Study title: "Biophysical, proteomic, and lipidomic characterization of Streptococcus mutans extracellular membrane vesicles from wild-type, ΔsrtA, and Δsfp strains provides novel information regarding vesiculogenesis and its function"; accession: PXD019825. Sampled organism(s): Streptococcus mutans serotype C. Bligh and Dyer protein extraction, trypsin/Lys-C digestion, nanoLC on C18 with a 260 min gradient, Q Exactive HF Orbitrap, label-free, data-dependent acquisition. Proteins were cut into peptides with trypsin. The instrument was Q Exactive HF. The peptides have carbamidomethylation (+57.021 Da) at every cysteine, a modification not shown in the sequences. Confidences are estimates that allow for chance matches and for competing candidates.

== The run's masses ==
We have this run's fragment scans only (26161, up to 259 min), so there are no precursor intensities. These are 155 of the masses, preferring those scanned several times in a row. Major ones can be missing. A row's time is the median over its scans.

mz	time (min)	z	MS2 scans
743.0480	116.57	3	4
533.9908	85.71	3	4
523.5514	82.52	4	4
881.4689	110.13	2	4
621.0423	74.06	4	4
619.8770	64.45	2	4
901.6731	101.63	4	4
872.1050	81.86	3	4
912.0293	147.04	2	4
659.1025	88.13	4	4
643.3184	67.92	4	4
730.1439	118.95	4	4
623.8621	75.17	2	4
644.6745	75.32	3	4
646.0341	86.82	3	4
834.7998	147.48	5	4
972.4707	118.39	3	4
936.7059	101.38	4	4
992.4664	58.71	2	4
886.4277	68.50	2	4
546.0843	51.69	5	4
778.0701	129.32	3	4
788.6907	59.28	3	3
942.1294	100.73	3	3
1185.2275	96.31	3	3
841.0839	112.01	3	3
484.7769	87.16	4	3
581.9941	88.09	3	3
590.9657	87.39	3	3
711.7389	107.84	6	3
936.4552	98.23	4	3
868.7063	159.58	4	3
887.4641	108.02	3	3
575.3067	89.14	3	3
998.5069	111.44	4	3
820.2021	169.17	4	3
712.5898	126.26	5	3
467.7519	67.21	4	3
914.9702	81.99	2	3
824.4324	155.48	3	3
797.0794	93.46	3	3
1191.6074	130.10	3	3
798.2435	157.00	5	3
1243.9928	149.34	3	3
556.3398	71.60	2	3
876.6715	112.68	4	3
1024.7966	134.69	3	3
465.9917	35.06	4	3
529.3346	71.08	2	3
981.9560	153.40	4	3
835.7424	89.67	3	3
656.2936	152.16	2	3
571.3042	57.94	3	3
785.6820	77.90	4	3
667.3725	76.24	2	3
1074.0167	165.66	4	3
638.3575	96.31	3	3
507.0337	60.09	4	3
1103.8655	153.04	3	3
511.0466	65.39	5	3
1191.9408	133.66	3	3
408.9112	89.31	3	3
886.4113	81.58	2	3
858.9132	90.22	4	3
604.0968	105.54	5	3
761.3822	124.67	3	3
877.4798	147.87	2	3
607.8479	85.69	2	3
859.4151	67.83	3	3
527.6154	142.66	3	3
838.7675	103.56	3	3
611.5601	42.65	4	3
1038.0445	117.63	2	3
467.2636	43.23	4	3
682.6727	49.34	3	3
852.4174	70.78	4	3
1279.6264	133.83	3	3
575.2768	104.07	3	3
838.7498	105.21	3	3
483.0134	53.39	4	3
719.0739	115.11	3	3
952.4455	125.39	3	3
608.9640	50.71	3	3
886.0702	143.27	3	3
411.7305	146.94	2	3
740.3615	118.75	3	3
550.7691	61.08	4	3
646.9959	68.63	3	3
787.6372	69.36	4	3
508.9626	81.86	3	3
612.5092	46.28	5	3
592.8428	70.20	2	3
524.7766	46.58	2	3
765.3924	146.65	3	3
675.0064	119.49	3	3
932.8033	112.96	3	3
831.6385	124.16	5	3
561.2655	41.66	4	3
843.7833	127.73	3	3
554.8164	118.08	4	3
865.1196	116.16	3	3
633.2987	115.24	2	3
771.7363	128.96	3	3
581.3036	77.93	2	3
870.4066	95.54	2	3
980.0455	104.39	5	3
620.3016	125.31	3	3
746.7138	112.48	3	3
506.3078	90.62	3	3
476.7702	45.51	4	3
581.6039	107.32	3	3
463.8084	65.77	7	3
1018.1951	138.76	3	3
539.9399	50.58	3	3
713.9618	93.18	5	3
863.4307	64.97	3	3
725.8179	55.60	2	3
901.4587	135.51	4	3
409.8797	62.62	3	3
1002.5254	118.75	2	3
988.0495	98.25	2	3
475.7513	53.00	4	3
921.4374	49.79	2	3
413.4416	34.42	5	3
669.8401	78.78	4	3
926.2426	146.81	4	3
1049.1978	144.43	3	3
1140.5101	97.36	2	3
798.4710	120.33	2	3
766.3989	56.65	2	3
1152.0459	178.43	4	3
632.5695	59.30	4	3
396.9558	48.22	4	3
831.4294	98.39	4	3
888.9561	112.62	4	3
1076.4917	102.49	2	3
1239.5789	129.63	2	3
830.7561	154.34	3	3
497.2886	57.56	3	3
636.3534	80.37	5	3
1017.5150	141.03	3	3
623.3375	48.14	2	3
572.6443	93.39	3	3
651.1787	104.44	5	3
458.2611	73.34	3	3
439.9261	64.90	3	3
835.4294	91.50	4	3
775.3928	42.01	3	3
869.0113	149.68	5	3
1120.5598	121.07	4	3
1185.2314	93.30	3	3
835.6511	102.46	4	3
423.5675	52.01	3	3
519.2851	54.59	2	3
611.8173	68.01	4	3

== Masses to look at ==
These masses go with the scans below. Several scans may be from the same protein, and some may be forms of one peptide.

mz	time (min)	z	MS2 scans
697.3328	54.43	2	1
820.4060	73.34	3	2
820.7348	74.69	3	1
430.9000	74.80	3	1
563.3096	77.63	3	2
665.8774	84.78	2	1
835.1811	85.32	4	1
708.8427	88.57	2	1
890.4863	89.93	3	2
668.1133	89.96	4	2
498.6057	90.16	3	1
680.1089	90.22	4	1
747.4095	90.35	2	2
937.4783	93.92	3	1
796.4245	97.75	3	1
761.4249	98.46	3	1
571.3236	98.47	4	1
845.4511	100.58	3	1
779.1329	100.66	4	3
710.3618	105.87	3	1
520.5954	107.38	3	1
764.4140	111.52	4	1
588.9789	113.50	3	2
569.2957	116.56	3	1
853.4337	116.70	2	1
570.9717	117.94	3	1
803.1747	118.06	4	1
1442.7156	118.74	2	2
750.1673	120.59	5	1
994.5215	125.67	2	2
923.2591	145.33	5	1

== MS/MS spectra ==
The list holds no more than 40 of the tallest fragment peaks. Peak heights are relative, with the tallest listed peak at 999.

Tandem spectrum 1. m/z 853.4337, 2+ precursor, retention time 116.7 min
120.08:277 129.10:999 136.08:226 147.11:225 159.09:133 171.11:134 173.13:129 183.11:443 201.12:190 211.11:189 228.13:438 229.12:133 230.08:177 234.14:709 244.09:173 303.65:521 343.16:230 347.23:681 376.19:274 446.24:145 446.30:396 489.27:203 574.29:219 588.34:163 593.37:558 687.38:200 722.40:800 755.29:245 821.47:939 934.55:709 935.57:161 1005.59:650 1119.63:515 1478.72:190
Peak identities:
147.11	y1 +K
234.14	y2 +S
347.23	y3 +L
446.30	y4 +V
593.37	y5 +F
722.40	y6 +E
821.47	y7 +V
934.55	y8 +I
1005.59	y9 +A
1119.63	y10 +N
1478.72	y13 +DDE
228.13	b2 +LN
343.16	b3 +D
129.10	y1-H2O
211.11	b2-NH3
755.29	b7-NH3
173.13	int. LS-CO
183.11	int. LS-H2O
201.12	int. LS
229.12	int. VE
230.08	int. ND
244.09	int. EN
376.19	int. VEF
489.27	int. IVEF
120.08	imm(F)
Putative peptide: LNDDENAIVEFVLSK 0.99

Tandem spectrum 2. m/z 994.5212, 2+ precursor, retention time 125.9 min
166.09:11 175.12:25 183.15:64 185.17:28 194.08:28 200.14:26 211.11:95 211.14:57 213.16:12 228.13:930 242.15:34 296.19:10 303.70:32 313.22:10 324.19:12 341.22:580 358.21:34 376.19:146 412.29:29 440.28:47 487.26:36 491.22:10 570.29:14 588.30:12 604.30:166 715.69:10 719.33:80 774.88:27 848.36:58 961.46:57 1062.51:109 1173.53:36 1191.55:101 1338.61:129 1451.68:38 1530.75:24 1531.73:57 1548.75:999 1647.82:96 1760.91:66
Peak identities:
175.12	y1 +R
376.19	y3 +NS
491.22	y4 +D
604.30	y5 +L
719.33	y6 +D
961.46	y8 +IE
1062.51	y9 +T
1191.55	y10 +E
1338.61	y11 +F
1548.75	y13 +PL
774.88	y13²⁺
1647.82	y14 +V
1760.91	y15 +I
228.13	b2 +VQ
341.22	b3 +I
440.28	b4 +V
1173.53	y10-H2O
1530.75	y13-H2O
1531.73	y13-NH3
211.11	b2-NH3
324.19	b3-NH3
200.14	a2
313.22	a3
412.29	a4
183.15	int. PL-CO
185.17	int. IV-CO
211.14	int. PL
213.16	int. IV
242.15	int. QI
358.21	int. PLF
487.26	int. PLFE
588.30	int. PLFET
Putative peptide: VQIVPLFETIEDLDNSR 0.99

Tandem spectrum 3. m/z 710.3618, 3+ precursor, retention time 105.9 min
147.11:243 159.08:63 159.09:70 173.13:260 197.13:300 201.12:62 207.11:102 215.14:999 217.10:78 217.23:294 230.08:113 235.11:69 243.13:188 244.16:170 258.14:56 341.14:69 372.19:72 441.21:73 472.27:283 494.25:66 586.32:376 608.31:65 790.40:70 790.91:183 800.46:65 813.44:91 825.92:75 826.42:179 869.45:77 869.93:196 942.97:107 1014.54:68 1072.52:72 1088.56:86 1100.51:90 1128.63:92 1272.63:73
Peak identities: none made
Putative peptide: unassigned

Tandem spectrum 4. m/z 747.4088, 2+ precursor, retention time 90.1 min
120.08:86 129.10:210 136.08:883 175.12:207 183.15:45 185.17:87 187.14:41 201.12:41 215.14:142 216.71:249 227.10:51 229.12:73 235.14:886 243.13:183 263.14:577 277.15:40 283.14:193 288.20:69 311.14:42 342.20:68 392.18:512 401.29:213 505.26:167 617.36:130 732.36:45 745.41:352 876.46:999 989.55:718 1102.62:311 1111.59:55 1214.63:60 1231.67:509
Peak identities:
175.12	y1 +R
288.20	y2 +I
401.29	y3 +I
617.36	y5 +TD
745.41	y6 +Q
876.46	y7 +M
989.55	y8 +I
1102.62	y9 +L
1231.67	y10 +E
263.14	b2 +YV
392.18	b3 +E
505.26	b4 +L
235.14	a2
201.12	int. VE-CO
215.14	int. EL-CO
229.12	int. VE
243.13	int. EL
342.20	int. VEL
136.08	imm(Y)
Putative peptide: YVELIMQTDIIR 0.99

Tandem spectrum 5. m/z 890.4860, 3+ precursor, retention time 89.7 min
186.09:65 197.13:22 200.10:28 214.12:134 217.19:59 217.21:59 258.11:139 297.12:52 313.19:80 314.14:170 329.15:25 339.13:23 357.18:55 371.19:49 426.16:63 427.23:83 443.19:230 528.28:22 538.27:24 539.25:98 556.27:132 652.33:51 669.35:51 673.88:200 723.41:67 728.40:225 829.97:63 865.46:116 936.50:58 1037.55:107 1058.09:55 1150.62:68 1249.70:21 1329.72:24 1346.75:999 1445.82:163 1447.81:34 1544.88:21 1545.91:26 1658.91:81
Peak identities:
728.40	y6
865.46	y7 +H
936.50	y8 +A
1037.55	y9 +T
1150.62	y10 +L
1249.70	y11 +V
1346.75	y12 +P
673.88	y12²⁺
1445.82	y13 +V
723.41	y13²⁺
1544.88	y14 +V
1658.91	y15 +N
829.97	y15²⁺
186.09	b2 +NA
314.14	b3 +Q
443.19	b4 +E
556.27	b5 +I
669.35	b6 +L
1329.72	y12-NH3
297.12	b3-NH3
426.16	b4-NH3
538.27	b5-H2O
539.25	b5-NH3
652.33	b6-NH3
197.13	int. VP
200.10	int. AQ
214.12	int. NV
258.11	int. QE
329.15	int. AQE
357.18	int. LEN
371.19	int. QEI
427.23	int. NVNV
Putative peptide: NAQEILENVNVVPVLTAHPTQVQR 0.99

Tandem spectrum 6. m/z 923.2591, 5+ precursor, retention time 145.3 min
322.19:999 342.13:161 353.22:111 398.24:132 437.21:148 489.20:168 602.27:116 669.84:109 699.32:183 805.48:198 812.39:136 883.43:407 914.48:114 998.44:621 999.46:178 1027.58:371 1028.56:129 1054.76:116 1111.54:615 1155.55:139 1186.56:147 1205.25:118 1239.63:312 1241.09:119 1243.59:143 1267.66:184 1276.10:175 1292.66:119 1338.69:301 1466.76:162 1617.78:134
Peak identities:
322.19	y2 +FR
437.21	y3 +D
699.32	y5 +FD
812.39	y6 +I
883.43	y7 +A
1111.54	y9 +LD
1239.63	y10 +K
1243.59	y21²⁺
398.24	b4
342.13	int. PDE
489.20	int. PDEF
Putative peptide: ANVLPDEFLLSHSLQAFDKEGNLNDLDTFQKLDAIFDDFR via the M+1 peak 0.50

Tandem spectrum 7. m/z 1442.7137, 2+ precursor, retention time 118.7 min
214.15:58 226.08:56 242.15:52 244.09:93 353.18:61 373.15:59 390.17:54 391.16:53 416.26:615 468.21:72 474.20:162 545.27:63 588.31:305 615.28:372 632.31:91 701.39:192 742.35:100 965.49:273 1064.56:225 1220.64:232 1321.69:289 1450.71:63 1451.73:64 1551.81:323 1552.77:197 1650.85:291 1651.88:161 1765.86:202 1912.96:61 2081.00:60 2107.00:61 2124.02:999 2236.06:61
Peak identities: none made
Putative peptide: unidentified

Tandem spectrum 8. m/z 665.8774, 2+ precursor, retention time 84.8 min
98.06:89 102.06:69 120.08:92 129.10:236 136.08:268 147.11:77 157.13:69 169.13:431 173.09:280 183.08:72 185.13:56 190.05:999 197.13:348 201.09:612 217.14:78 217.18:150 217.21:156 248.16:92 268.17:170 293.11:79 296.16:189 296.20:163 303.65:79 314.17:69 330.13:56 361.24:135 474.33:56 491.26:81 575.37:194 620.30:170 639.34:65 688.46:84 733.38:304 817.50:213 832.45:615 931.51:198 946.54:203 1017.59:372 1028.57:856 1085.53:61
Peak identities:
147.11	y1 +K
248.16	y2 +T
361.24	y3 +L
474.33	y4 +I
575.37	y5 +T
688.46	y6 +I
817.50	y7 +E
946.54	y8 +E
1017.59	y9 +A
201.09	b2 +EA
314.17	b3 +I
129.10	y1-H2O
183.08	b2-H2O
296.16	b3-H2O
102.06	a1
173.09	a2
Putative peptide: EAIAEEITILTK 0.99

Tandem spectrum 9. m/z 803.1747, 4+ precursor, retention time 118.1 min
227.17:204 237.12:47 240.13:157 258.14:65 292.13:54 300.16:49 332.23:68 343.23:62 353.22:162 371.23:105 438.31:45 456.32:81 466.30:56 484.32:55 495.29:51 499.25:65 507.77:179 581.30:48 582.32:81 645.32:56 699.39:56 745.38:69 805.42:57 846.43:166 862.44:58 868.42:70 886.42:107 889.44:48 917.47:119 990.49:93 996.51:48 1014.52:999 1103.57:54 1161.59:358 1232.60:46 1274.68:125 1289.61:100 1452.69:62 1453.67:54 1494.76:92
Peak identities: none made
Putative peptide: no reliable match

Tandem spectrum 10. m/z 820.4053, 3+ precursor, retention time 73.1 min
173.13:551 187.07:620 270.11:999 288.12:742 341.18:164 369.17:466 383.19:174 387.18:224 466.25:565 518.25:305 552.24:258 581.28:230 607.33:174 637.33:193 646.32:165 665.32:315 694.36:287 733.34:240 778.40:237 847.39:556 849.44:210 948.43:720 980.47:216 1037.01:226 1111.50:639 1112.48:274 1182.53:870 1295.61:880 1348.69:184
Peak identities:
518.25	y4
646.32	y5 +Q
733.34	y6 +S
847.39	y7 +N
948.43	y8 +T
1111.50	y9 +Y
1182.53	y10 +A
1295.61	y11 +L
980.47	y17²⁺
1037.01	y18²⁺ +L
187.07	b2 +GE
288.12	b3 +T
387.18	b4 +V
1348.69	b13
270.11	b3-H2O
369.17	b4-H2O
Putative peptide: GETVLLEGDHILAYTNSQNQEK 0.99

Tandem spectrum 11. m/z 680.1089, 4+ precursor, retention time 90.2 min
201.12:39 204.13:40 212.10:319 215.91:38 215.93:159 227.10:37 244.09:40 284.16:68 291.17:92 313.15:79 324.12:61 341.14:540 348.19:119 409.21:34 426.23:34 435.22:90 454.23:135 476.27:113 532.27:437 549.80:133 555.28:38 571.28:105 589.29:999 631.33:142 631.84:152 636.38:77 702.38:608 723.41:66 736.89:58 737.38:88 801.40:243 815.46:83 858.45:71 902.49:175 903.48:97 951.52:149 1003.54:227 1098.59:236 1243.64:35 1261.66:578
Peak identities:
204.13	y2 +GK
291.17	y3 +S
348.19	y4 +G
435.22	y5 +S
532.27	y6 +P
589.29	y7 +G
702.38	y8 +I
815.46	y9 +L
902.49	y10 +S
1003.54	y11 +T
636.38	b6
723.41	b7 +S
951.52	b9 +ID
476.27	b9²⁺
1098.59	b10 +F
549.80	b10²⁺
1261.66	b11 +Y
631.33	b11²⁺
736.89	b13²⁺ +PN
801.40	b14²⁺ +E
571.28	y7-H2O
1243.64	b11-H2O
201.12	int. SI
212.10	int. PN
244.09	int. NE
341.14	int. PNE
454.23	int. PNEI
631.84	b11²⁺+i
Putative peptide: KALHSVSIDFYPNEITSLIGPSGSGK 0.99

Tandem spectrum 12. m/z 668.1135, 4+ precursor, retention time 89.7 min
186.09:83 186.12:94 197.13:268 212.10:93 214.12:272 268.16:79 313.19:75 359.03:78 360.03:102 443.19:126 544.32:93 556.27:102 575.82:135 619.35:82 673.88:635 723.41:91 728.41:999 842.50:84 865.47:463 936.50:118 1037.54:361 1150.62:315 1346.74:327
The same neutral mass as scan 5, at another charge and at about the same time. Shared peaks include that scan's y6, y7, y8, y9, y10, y12, y12²⁺ and y13²⁺.
Peak identities:
728.41	y6
865.47	y7 +H
936.50	y8 +A
1037.54	y9 +T
1150.62	y10 +L
575.82	y10²⁺
1346.74	y12 +PV
673.88	y12²⁺
723.41	y13²⁺ +V
186.09	b2 +NA
443.19	b4 +QE
556.27	b5 +I
186.12	int. NV-CO
197.13	int. VP
214.12	int. NV
619.35	int. PVLTAH
Putative peptide: NAQEILENVNVVPVLTAHPTQVQR 0.90

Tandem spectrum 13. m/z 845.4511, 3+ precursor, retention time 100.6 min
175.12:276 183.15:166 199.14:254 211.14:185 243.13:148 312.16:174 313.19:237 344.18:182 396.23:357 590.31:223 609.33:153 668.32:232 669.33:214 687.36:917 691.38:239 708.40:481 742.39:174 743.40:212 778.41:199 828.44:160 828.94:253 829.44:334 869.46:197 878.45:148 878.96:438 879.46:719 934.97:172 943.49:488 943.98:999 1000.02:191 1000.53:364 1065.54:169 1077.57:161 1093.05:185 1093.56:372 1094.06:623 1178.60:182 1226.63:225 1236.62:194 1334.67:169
Peak identities: none made
Putative peptide: none found
Seems to contain ions of: VVNPLGQPVDGLGEIETTATRPVEAAAPGVMQR, charge 4, m/z 843.94; its peaks: y1 175.12, b2 199.14, b3 313.19, y5 590.31, y6 687.36, b7 708.40, y8 829.44

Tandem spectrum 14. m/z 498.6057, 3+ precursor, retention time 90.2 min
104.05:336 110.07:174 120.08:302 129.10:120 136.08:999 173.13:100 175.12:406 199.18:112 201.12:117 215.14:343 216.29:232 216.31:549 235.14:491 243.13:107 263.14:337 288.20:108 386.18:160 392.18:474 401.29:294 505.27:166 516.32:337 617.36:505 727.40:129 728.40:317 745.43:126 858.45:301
The same neutral mass as scan 4, at another charge and at about the same time. Shared peaks include that scan's b2, b3, b4, y1, y2, y3, y5 and y6.
Peak identities:
175.12	y1 +R
288.20	y2 +I
401.29	y3 +I
516.32	y4 +D
617.36	y5 +T
745.43	y6 +Q
263.14	b2 +YV
392.18	b3 +E
505.27	b4 +L
728.40	y6-NH3
858.45	y7-H2O
235.14	a2
215.14	int. EL-CO
243.13	int. EL
104.05	imm(M)
136.08	imm(Y)
Putative peptide: YVELIMQTDIIR 0.99

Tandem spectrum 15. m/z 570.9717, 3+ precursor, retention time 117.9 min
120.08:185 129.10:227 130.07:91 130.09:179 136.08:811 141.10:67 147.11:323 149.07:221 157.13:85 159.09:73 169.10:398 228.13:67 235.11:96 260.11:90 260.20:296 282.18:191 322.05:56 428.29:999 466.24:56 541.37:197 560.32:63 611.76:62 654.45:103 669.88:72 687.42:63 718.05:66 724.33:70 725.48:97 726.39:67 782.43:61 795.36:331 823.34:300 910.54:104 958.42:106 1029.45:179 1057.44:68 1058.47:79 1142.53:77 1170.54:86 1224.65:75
Peak identities: none made
Putative peptide: no confident match

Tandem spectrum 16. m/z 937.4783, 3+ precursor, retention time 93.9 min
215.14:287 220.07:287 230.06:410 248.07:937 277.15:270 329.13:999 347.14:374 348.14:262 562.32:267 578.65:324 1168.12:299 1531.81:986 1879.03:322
Peak identities:
562.32	y6
1531.81	y15
1879.03	y18 +AYL
1168.12	y23²⁺
248.07	b2 +CS
347.14	b3 +V
230.06	b2-H2O
329.13	b3-H2O
220.07	a2
215.14	int. LT
277.15	int. YL
Putative peptide: CSVETANAVAYLTGKDEINLVGSTVAK 0.60

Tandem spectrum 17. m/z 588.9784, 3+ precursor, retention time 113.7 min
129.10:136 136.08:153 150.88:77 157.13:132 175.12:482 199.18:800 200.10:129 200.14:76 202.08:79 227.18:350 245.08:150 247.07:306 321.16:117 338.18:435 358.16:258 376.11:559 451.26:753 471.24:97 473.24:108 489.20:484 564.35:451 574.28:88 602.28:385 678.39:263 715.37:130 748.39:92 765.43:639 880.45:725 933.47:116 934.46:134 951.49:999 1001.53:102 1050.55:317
Peak identities:
175.12	y1 +R
338.18	y2 +Y
451.26	y3 +I
564.35	y4 +L
678.39	y5 +N
765.43	y6 +S
880.45	y7 +D
951.49	y8 +A
1050.55	y9 +V
227.18	b2 +LI
473.24	b4 +MD
602.28	b5 +E
715.37	b6 +I
321.16	y2-NH3
748.39	y6-NH3
933.47	y8-H2O
934.46	y8-NH3
199.18	a2
202.08	int. SN
245.08	int. DE
247.07	int. MD
358.16	int. DEI
376.11	int. MDE
489.20	int. IMDE
136.08	imm(Y)
Putative peptide: LIMDEIVADSNLIYR 0.99

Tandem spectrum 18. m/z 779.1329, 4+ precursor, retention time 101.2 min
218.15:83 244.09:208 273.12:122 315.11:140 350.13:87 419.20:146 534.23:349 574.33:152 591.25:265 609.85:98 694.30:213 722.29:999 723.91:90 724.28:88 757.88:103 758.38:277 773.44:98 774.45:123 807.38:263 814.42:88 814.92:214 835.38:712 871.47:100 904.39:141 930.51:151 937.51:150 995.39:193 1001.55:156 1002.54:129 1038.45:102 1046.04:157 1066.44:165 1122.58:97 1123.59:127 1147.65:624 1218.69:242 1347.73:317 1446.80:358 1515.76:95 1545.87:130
Peak identities: none made
Putative peptide: no peptide assigned

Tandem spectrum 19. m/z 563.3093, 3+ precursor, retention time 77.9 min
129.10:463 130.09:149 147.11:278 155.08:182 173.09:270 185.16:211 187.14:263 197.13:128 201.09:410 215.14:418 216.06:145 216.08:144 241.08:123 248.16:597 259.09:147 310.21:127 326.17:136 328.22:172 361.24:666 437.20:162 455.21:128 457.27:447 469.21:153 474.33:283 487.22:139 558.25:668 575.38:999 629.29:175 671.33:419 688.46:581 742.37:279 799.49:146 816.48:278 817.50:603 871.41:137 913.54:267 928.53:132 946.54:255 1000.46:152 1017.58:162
Against scan 8, this peptide measures about 357.17 Da heavier. Recurring here: that scan's y2, y3, y4, y5, y6, y7, y8 and y9. Shifted by that mass: that scan's b2 to 558.25 (b5 here), b3 to 671.33 (b6 here).
Peak identities:
147.11	y1 +K
248.16	y2 +T
361.24	y3 +L
474.33	y4 +I
575.38	y5 +T
688.46	y6 +I
817.50	y7 +E
946.54	y8 +E
1017.58	y9 +A
487.22	b4
558.25	b5 +A
671.33	b6 +I
742.37	b7 +A
871.41	b8 +E
1000.46	b9 +E
129.10	y1-H2O
130.09	y1-NH3
799.49	y7-H2O
928.53	y8-H2O
469.21	b4-H2O
173.09	int. EA-CO
187.14	int. IT-CO
197.13	int. IT-H2O
201.09	int. EA
215.14	int. IT
241.08	int. EE-H2O
259.09	int. EE
310.21	int. ITI-H2O
328.22	int. ITI
457.27	int. EITI
Putative peptide: NDKEAIAEEITILTK 0.99

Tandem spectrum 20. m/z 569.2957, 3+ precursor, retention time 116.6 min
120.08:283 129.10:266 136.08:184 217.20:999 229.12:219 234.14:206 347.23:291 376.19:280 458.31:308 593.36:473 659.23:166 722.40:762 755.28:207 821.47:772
Same neutral mass as scan 1, in a different charge state and at about the same time. The peaks in common include scan 1's y2, y3, y5, y6 and y7.
Peak identities:
234.14	y2 +SK
347.23	y3 +L
593.36	y5 +FV
722.40	y6 +E
821.47	y7 +V
129.10	y1-H2O
755.28	b7-NH3
229.12	int. VE
376.19	int. VEF
120.08	imm(F)
Putative peptide: LNDDENAIVEFVLSK 0.90

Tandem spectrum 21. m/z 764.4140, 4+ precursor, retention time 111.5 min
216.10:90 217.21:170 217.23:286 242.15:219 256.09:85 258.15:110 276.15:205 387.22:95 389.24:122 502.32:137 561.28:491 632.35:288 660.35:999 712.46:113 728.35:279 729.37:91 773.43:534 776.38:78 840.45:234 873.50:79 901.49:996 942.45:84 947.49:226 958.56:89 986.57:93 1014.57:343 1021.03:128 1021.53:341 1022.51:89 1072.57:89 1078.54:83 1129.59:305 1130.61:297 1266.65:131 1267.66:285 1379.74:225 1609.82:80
Peak identities:
276.15	y2 +EK
389.24	y3 +L
502.32	y4 +L
712.46	y6 +PI
1072.57	y10
1129.59	y11 +G
1266.65	y12 +H
1379.74	y13 +L
947.49	y18²⁺
1021.03	y19²⁺ +F
561.28	b4
660.35	b5 +V
773.43	b6 +L
387.22	b6²⁺
901.49	b7 +Q
1014.57	b8 +I
258.15	y2-H2O
632.35	a5
986.57	a8
216.10	int. SQ
242.15	int. LQ
Putative peptide: RFEQVLQIFSQAEVLHGDGTSPILLEK 0.99

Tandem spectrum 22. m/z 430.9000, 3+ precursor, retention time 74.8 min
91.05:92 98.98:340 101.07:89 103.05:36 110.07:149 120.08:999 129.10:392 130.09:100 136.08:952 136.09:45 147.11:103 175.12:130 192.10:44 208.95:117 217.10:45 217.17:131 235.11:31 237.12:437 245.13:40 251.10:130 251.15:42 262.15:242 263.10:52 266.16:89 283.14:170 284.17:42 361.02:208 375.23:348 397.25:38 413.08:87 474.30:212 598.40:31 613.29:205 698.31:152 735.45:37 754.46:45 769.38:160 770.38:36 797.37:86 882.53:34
Peak identities: none made
Putative peptide: no peptide assigned

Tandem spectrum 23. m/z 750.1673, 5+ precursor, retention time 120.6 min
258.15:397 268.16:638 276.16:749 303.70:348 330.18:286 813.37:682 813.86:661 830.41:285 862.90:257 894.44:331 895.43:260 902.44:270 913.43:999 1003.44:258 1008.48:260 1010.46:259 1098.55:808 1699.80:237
Peak identities: none made
Putative peptide: not identified

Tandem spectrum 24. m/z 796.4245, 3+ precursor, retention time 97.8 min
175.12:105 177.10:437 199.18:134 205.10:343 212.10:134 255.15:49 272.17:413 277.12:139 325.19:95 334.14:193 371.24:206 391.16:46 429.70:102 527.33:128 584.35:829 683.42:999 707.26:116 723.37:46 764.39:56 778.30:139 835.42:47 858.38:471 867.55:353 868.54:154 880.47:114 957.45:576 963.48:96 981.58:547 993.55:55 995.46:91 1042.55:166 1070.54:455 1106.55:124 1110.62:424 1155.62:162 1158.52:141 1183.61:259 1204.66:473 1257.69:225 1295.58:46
Peak identities:
880.47	y8
993.55	y9 +L
1204.66	y11 +PN
858.38	b7
429.70	b7²⁺
957.45	b8 +V
1070.54	b9 +I
1183.61	b10 +I
1155.62	a10
325.19	int. IPN
Putative peptide: RLCQNADVIIPNLTEAAFLTK 0.90
Probably mixed in: GFEFENAIVGGVVPR, charge 2, m/z 795.92; its peaks: y1 175.12, b2 205.10, y2 272.17, b3 334.14, y3 371.24, y5 527.33, y6 584.35, y7 683.42, y10 981.58, y11 1110.62, y12 1257.69

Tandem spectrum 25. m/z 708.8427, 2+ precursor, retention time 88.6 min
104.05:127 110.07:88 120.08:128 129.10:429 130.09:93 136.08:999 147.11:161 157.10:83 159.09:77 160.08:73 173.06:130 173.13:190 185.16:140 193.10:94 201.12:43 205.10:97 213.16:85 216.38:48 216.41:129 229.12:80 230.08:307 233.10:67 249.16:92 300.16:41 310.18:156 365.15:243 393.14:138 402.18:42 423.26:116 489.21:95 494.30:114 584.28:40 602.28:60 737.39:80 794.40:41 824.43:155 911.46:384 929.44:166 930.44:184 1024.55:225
Peak identities:
147.11	y1 +K
310.18	y2 +Y
423.26	y3 +L
494.30	y4 +A
737.39	y6 +GW
824.43	y7 +S
911.46	y8 +S
1024.55	y9 +L
173.06	b2 +DG
230.08	b3 +G
393.14	b4 +Y
129.10	y1-H2O
130.09	y1-NH3
365.15	a4
173.13	int. LS-CO
201.12	int. LS
402.18	int. SGWA
136.08	imm(Y)
159.09	imm(W)
Putative peptide: DGGYLSSGWALYK 0.99

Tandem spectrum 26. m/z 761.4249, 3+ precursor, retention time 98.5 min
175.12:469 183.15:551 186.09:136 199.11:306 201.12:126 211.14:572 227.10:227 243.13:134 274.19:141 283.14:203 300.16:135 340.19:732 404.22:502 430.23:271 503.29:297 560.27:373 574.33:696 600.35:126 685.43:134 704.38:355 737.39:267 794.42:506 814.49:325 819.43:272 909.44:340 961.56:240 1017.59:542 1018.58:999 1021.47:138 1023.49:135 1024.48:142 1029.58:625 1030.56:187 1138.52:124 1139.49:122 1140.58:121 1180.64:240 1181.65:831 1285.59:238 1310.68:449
Peak identities:
430.23	y4
819.43	y7 +FNK
1029.58	y9 +PI
300.16	b3 +ADI
Putative peptide: ADIELLEIKDIPIFNKPADK 0.60

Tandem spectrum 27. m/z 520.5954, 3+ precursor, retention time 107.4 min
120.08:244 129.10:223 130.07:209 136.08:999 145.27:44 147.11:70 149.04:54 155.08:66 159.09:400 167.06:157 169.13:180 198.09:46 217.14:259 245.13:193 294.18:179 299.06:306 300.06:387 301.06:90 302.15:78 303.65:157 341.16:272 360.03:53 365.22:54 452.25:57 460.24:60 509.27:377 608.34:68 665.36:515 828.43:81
Peak identities:
147.11	y1 +K
294.18	y2 +F
365.22	y3 +A
452.25	y4 +S
509.27	y5 +G
608.34	y6 +V
665.36	y7 +G
828.43	y8 +Y
245.13	b2 +IM
129.10	y1-H2O
217.14	a2
155.08	int. PG
302.15	int. FPG
341.16	int. PGW
120.08	imm(F)
136.08	imm(Y)
159.09	imm(W)
Putative peptide: IMFPGWYGVGSAFK 0.99

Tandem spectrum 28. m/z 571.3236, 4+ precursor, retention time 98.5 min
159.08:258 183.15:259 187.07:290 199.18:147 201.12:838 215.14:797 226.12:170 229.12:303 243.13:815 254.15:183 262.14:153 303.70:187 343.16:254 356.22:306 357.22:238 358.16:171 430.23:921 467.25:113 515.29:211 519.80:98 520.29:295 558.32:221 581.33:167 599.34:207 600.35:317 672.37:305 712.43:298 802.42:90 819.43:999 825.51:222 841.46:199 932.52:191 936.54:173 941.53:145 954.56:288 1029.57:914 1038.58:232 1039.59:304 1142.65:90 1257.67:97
Peak identities:
262.14	y2 +DK
430.23	y4 +PA
558.32	y5 +K
672.37	y6 +N
819.43	y7 +F
932.52	y8 +I
1029.57	y9 +P
515.29	y9²⁺
1142.65	y10 +I
1257.67	y11 +D
187.07	b2 +AD
802.42	y7-NH3
1039.59	y18-H2O²⁺
159.08	a2
201.12	int. DI-CO
215.14	int. IE-CO
229.12	int. DI
243.13	int. IE
356.22	int. IEL
358.16	int. DIE
600.35	int. PIFNK
Putative peptide: ADIELLEIKDIPIFNKPADK 0.99

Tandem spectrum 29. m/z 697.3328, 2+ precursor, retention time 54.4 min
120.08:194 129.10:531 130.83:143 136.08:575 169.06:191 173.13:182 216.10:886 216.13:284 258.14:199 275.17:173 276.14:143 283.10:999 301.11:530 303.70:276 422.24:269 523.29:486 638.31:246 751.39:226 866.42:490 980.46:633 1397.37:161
Peak identities:
275.17	y2 +QK
422.24	y3 +F
523.29	y4 +T
638.31	y5 +D
751.39	y6 +L
866.42	y7 +D
980.46	y8 +N
301.11	b3 +EGN
129.10	y1-H2O
258.14	y2-NH3
169.06	b2-H2O
283.10	b3-H2O
120.08	imm(F)
Putative peptide: EGNLNDLDTFQK 0.99

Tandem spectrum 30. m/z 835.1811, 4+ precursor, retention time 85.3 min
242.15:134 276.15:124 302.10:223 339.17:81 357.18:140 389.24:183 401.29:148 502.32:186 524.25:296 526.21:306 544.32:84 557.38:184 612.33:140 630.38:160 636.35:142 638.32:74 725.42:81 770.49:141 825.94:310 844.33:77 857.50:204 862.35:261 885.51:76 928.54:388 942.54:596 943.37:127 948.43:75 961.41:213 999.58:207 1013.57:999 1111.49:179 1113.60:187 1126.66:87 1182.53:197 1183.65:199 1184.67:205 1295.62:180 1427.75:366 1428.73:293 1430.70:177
Against scan 10, the neutral mass is about 878.50 Da heavier. Shared peaks include scan 10's y8, y9, y10 and y11.
Peak identities:
276.15	y2 +EK
948.43	y8
1111.49	y9 +Y
1182.53	y10 +A
1295.62	y11 +L
524.25	b5-NH3
636.35	b6-H2O
Putative peptide: QGQNIIPKGETVLLEGDHILAYTNSQNQEK 0.60
Probably mixed in: QTTEADTDVIDDSNAANLQILEK, charge 3, m/z 835.40; its peaks: y4 502.32, y7 857.50, y8 928.54, b9 961.41, y9 999.58, y13 1430.70

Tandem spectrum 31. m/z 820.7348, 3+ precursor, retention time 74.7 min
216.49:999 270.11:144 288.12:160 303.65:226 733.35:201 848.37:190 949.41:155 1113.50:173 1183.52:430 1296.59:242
Compared with scan 10, this peptide measures about 0.99 Da heavier. The peaks in common include that scan's b3 and y6. Shifted by that mass: that scan's y7 to 848.37, y8 to 949.41, y10 to 1183.52, y11 to 1296.59.
Peak identities:
733.35	y6
848.37	y7 +N(deam)
949.41	y8 +T
1183.52	y10 +AY
1296.59	y11 +L
288.12	b3 +GET
270.11	b3-H2O
Putative peptide: GETVLLEGDHILAYTN(deam)SQNQEK 0.65; else GETVLLEGDHILAYTNSQN(deam)QEK 0.10; else GETVLLEGDHILAYTNSQ(deam)NQEK 0.05; else GETVLLEGDHILAYTNSQNQ(deam)EK 0.05

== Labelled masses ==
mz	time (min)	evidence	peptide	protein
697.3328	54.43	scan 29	EGNLNDLDTFQK	NAD(P)H-dependent oxidoreductase (A0AAX1K3X4)
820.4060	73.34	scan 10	GETVLLEGDHILAYTNSQNQEK	Trk system potassium uptake protein TrkA (A0AAX1K3D4)
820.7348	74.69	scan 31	GETVLLEGDHILAYTN(deam)SQNQEK (site uncertain)	Trk system potassium uptake protein TrkA (A0AAX1K3D4)
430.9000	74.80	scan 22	unassigned	-
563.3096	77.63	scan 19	NDKEAIAEEITILTK	ppc
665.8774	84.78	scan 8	EAIAEEITILTK	ppc
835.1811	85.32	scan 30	QGQNIIPKGETVLLEGDHILAYTNSQNQEK (uncertain)	Trk system potassium uptake protein TrkA (A0AAX1K3D4), if the peptide is right
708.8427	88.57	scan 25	DGGYLSSGWALYK	ppc
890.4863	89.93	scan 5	NAQEILENVNVVPVLTAHPTQVQR	ppc
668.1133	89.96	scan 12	NAQEILENVNVVPVLTAHPTQVQR	ppc
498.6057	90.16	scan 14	YVELIMQTDIIR	ppc
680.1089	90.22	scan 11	KALHSVSIDFYPNEITSLIGPSGSGK	pstB1
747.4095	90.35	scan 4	YVELIMQTDIIR	ppc
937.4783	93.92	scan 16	CSVETANAVAYLTGKDEINLVGSTVAK (uncertain)	Trk system potassium uptake protein TrkA (A0AAX1K3D4), if the peptide is right
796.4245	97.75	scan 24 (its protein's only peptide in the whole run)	RLCQNADVIIPNLTEAAFLTK	pyridoxal kinase (A0AAX1K487) (rests on one peptide)
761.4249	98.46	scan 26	ADIELLEIKDIPIFNKPADK (uncertain)	NAD(P)H-dependent oxidoreductase (A0AAX1K3X4), if the peptide is right
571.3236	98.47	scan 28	ADIELLEIKDIPIFNKPADK	NAD(P)H-dependent oxidoreductase (A0AAX1K3X4)
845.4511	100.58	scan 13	unassigned	-
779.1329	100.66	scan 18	unassigned	-
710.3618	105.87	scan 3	unassigned	-
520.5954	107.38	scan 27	IMFPGWYGVGSAFK	ppc
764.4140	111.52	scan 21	RFEQVLQIFSQAEVLHGDGTSPILLEK	Trk system potassium uptake protein TrkA (A0AAX1K3D4)
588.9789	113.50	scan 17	LIMDEIVADSNLIYR	ppc
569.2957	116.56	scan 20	LNDDENAIVEFVLSK	Trk system potassium uptake protein TrkA (A0AAX1K3D4)
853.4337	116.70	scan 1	LNDDENAIVEFVLSK	Trk system potassium uptake protein TrkA (A0AAX1K3D4)
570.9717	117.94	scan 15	unassigned	-
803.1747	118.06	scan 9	unassigned	-
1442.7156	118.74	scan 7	unassigned	-
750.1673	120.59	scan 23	unassigned	-
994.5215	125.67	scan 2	VQIVPLFETIEDLDNSR	ppc
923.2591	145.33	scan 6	ANVLPDEFLLSHSLQAFDKEGNLNDLDTFQKLDAIFDDFR via the M+1 peak (uncertain)	NAD(P)H-dependent oxidoreductase (A0AAX1K3X4), if the peptide is right

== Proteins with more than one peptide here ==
- Scans 1, 10, 20, 21 and 31: 3 peptides of Trk system potassium uptake protein TrkA (IGS65_000925, A0AAX1K3D4). These scans cover residues 35-61, 144-158 and 192-213 of its 219 residues. Scans 16 and 30 may belong here too.
- Scans 2, 4, 5, 8, 12, 14, 17, 19, 25 and 27: 8 peptides of Phosphoenolpyruvate carboxylase (ppc, Q8DV10). These scans cover residues 10-24, 121-144, 181-192, 520-536, 571-583, 682-696 and 753-766 of its 907 residues.
- Scans 28 and 29: 2 peptides of NAD(P)H-dependent oxidoreductase (IGS65_002800, A0AAX1K3X4). These scans cover residues 31-50 and 152-163 of its 200 residues. Scans 6 and 26 may belong here too.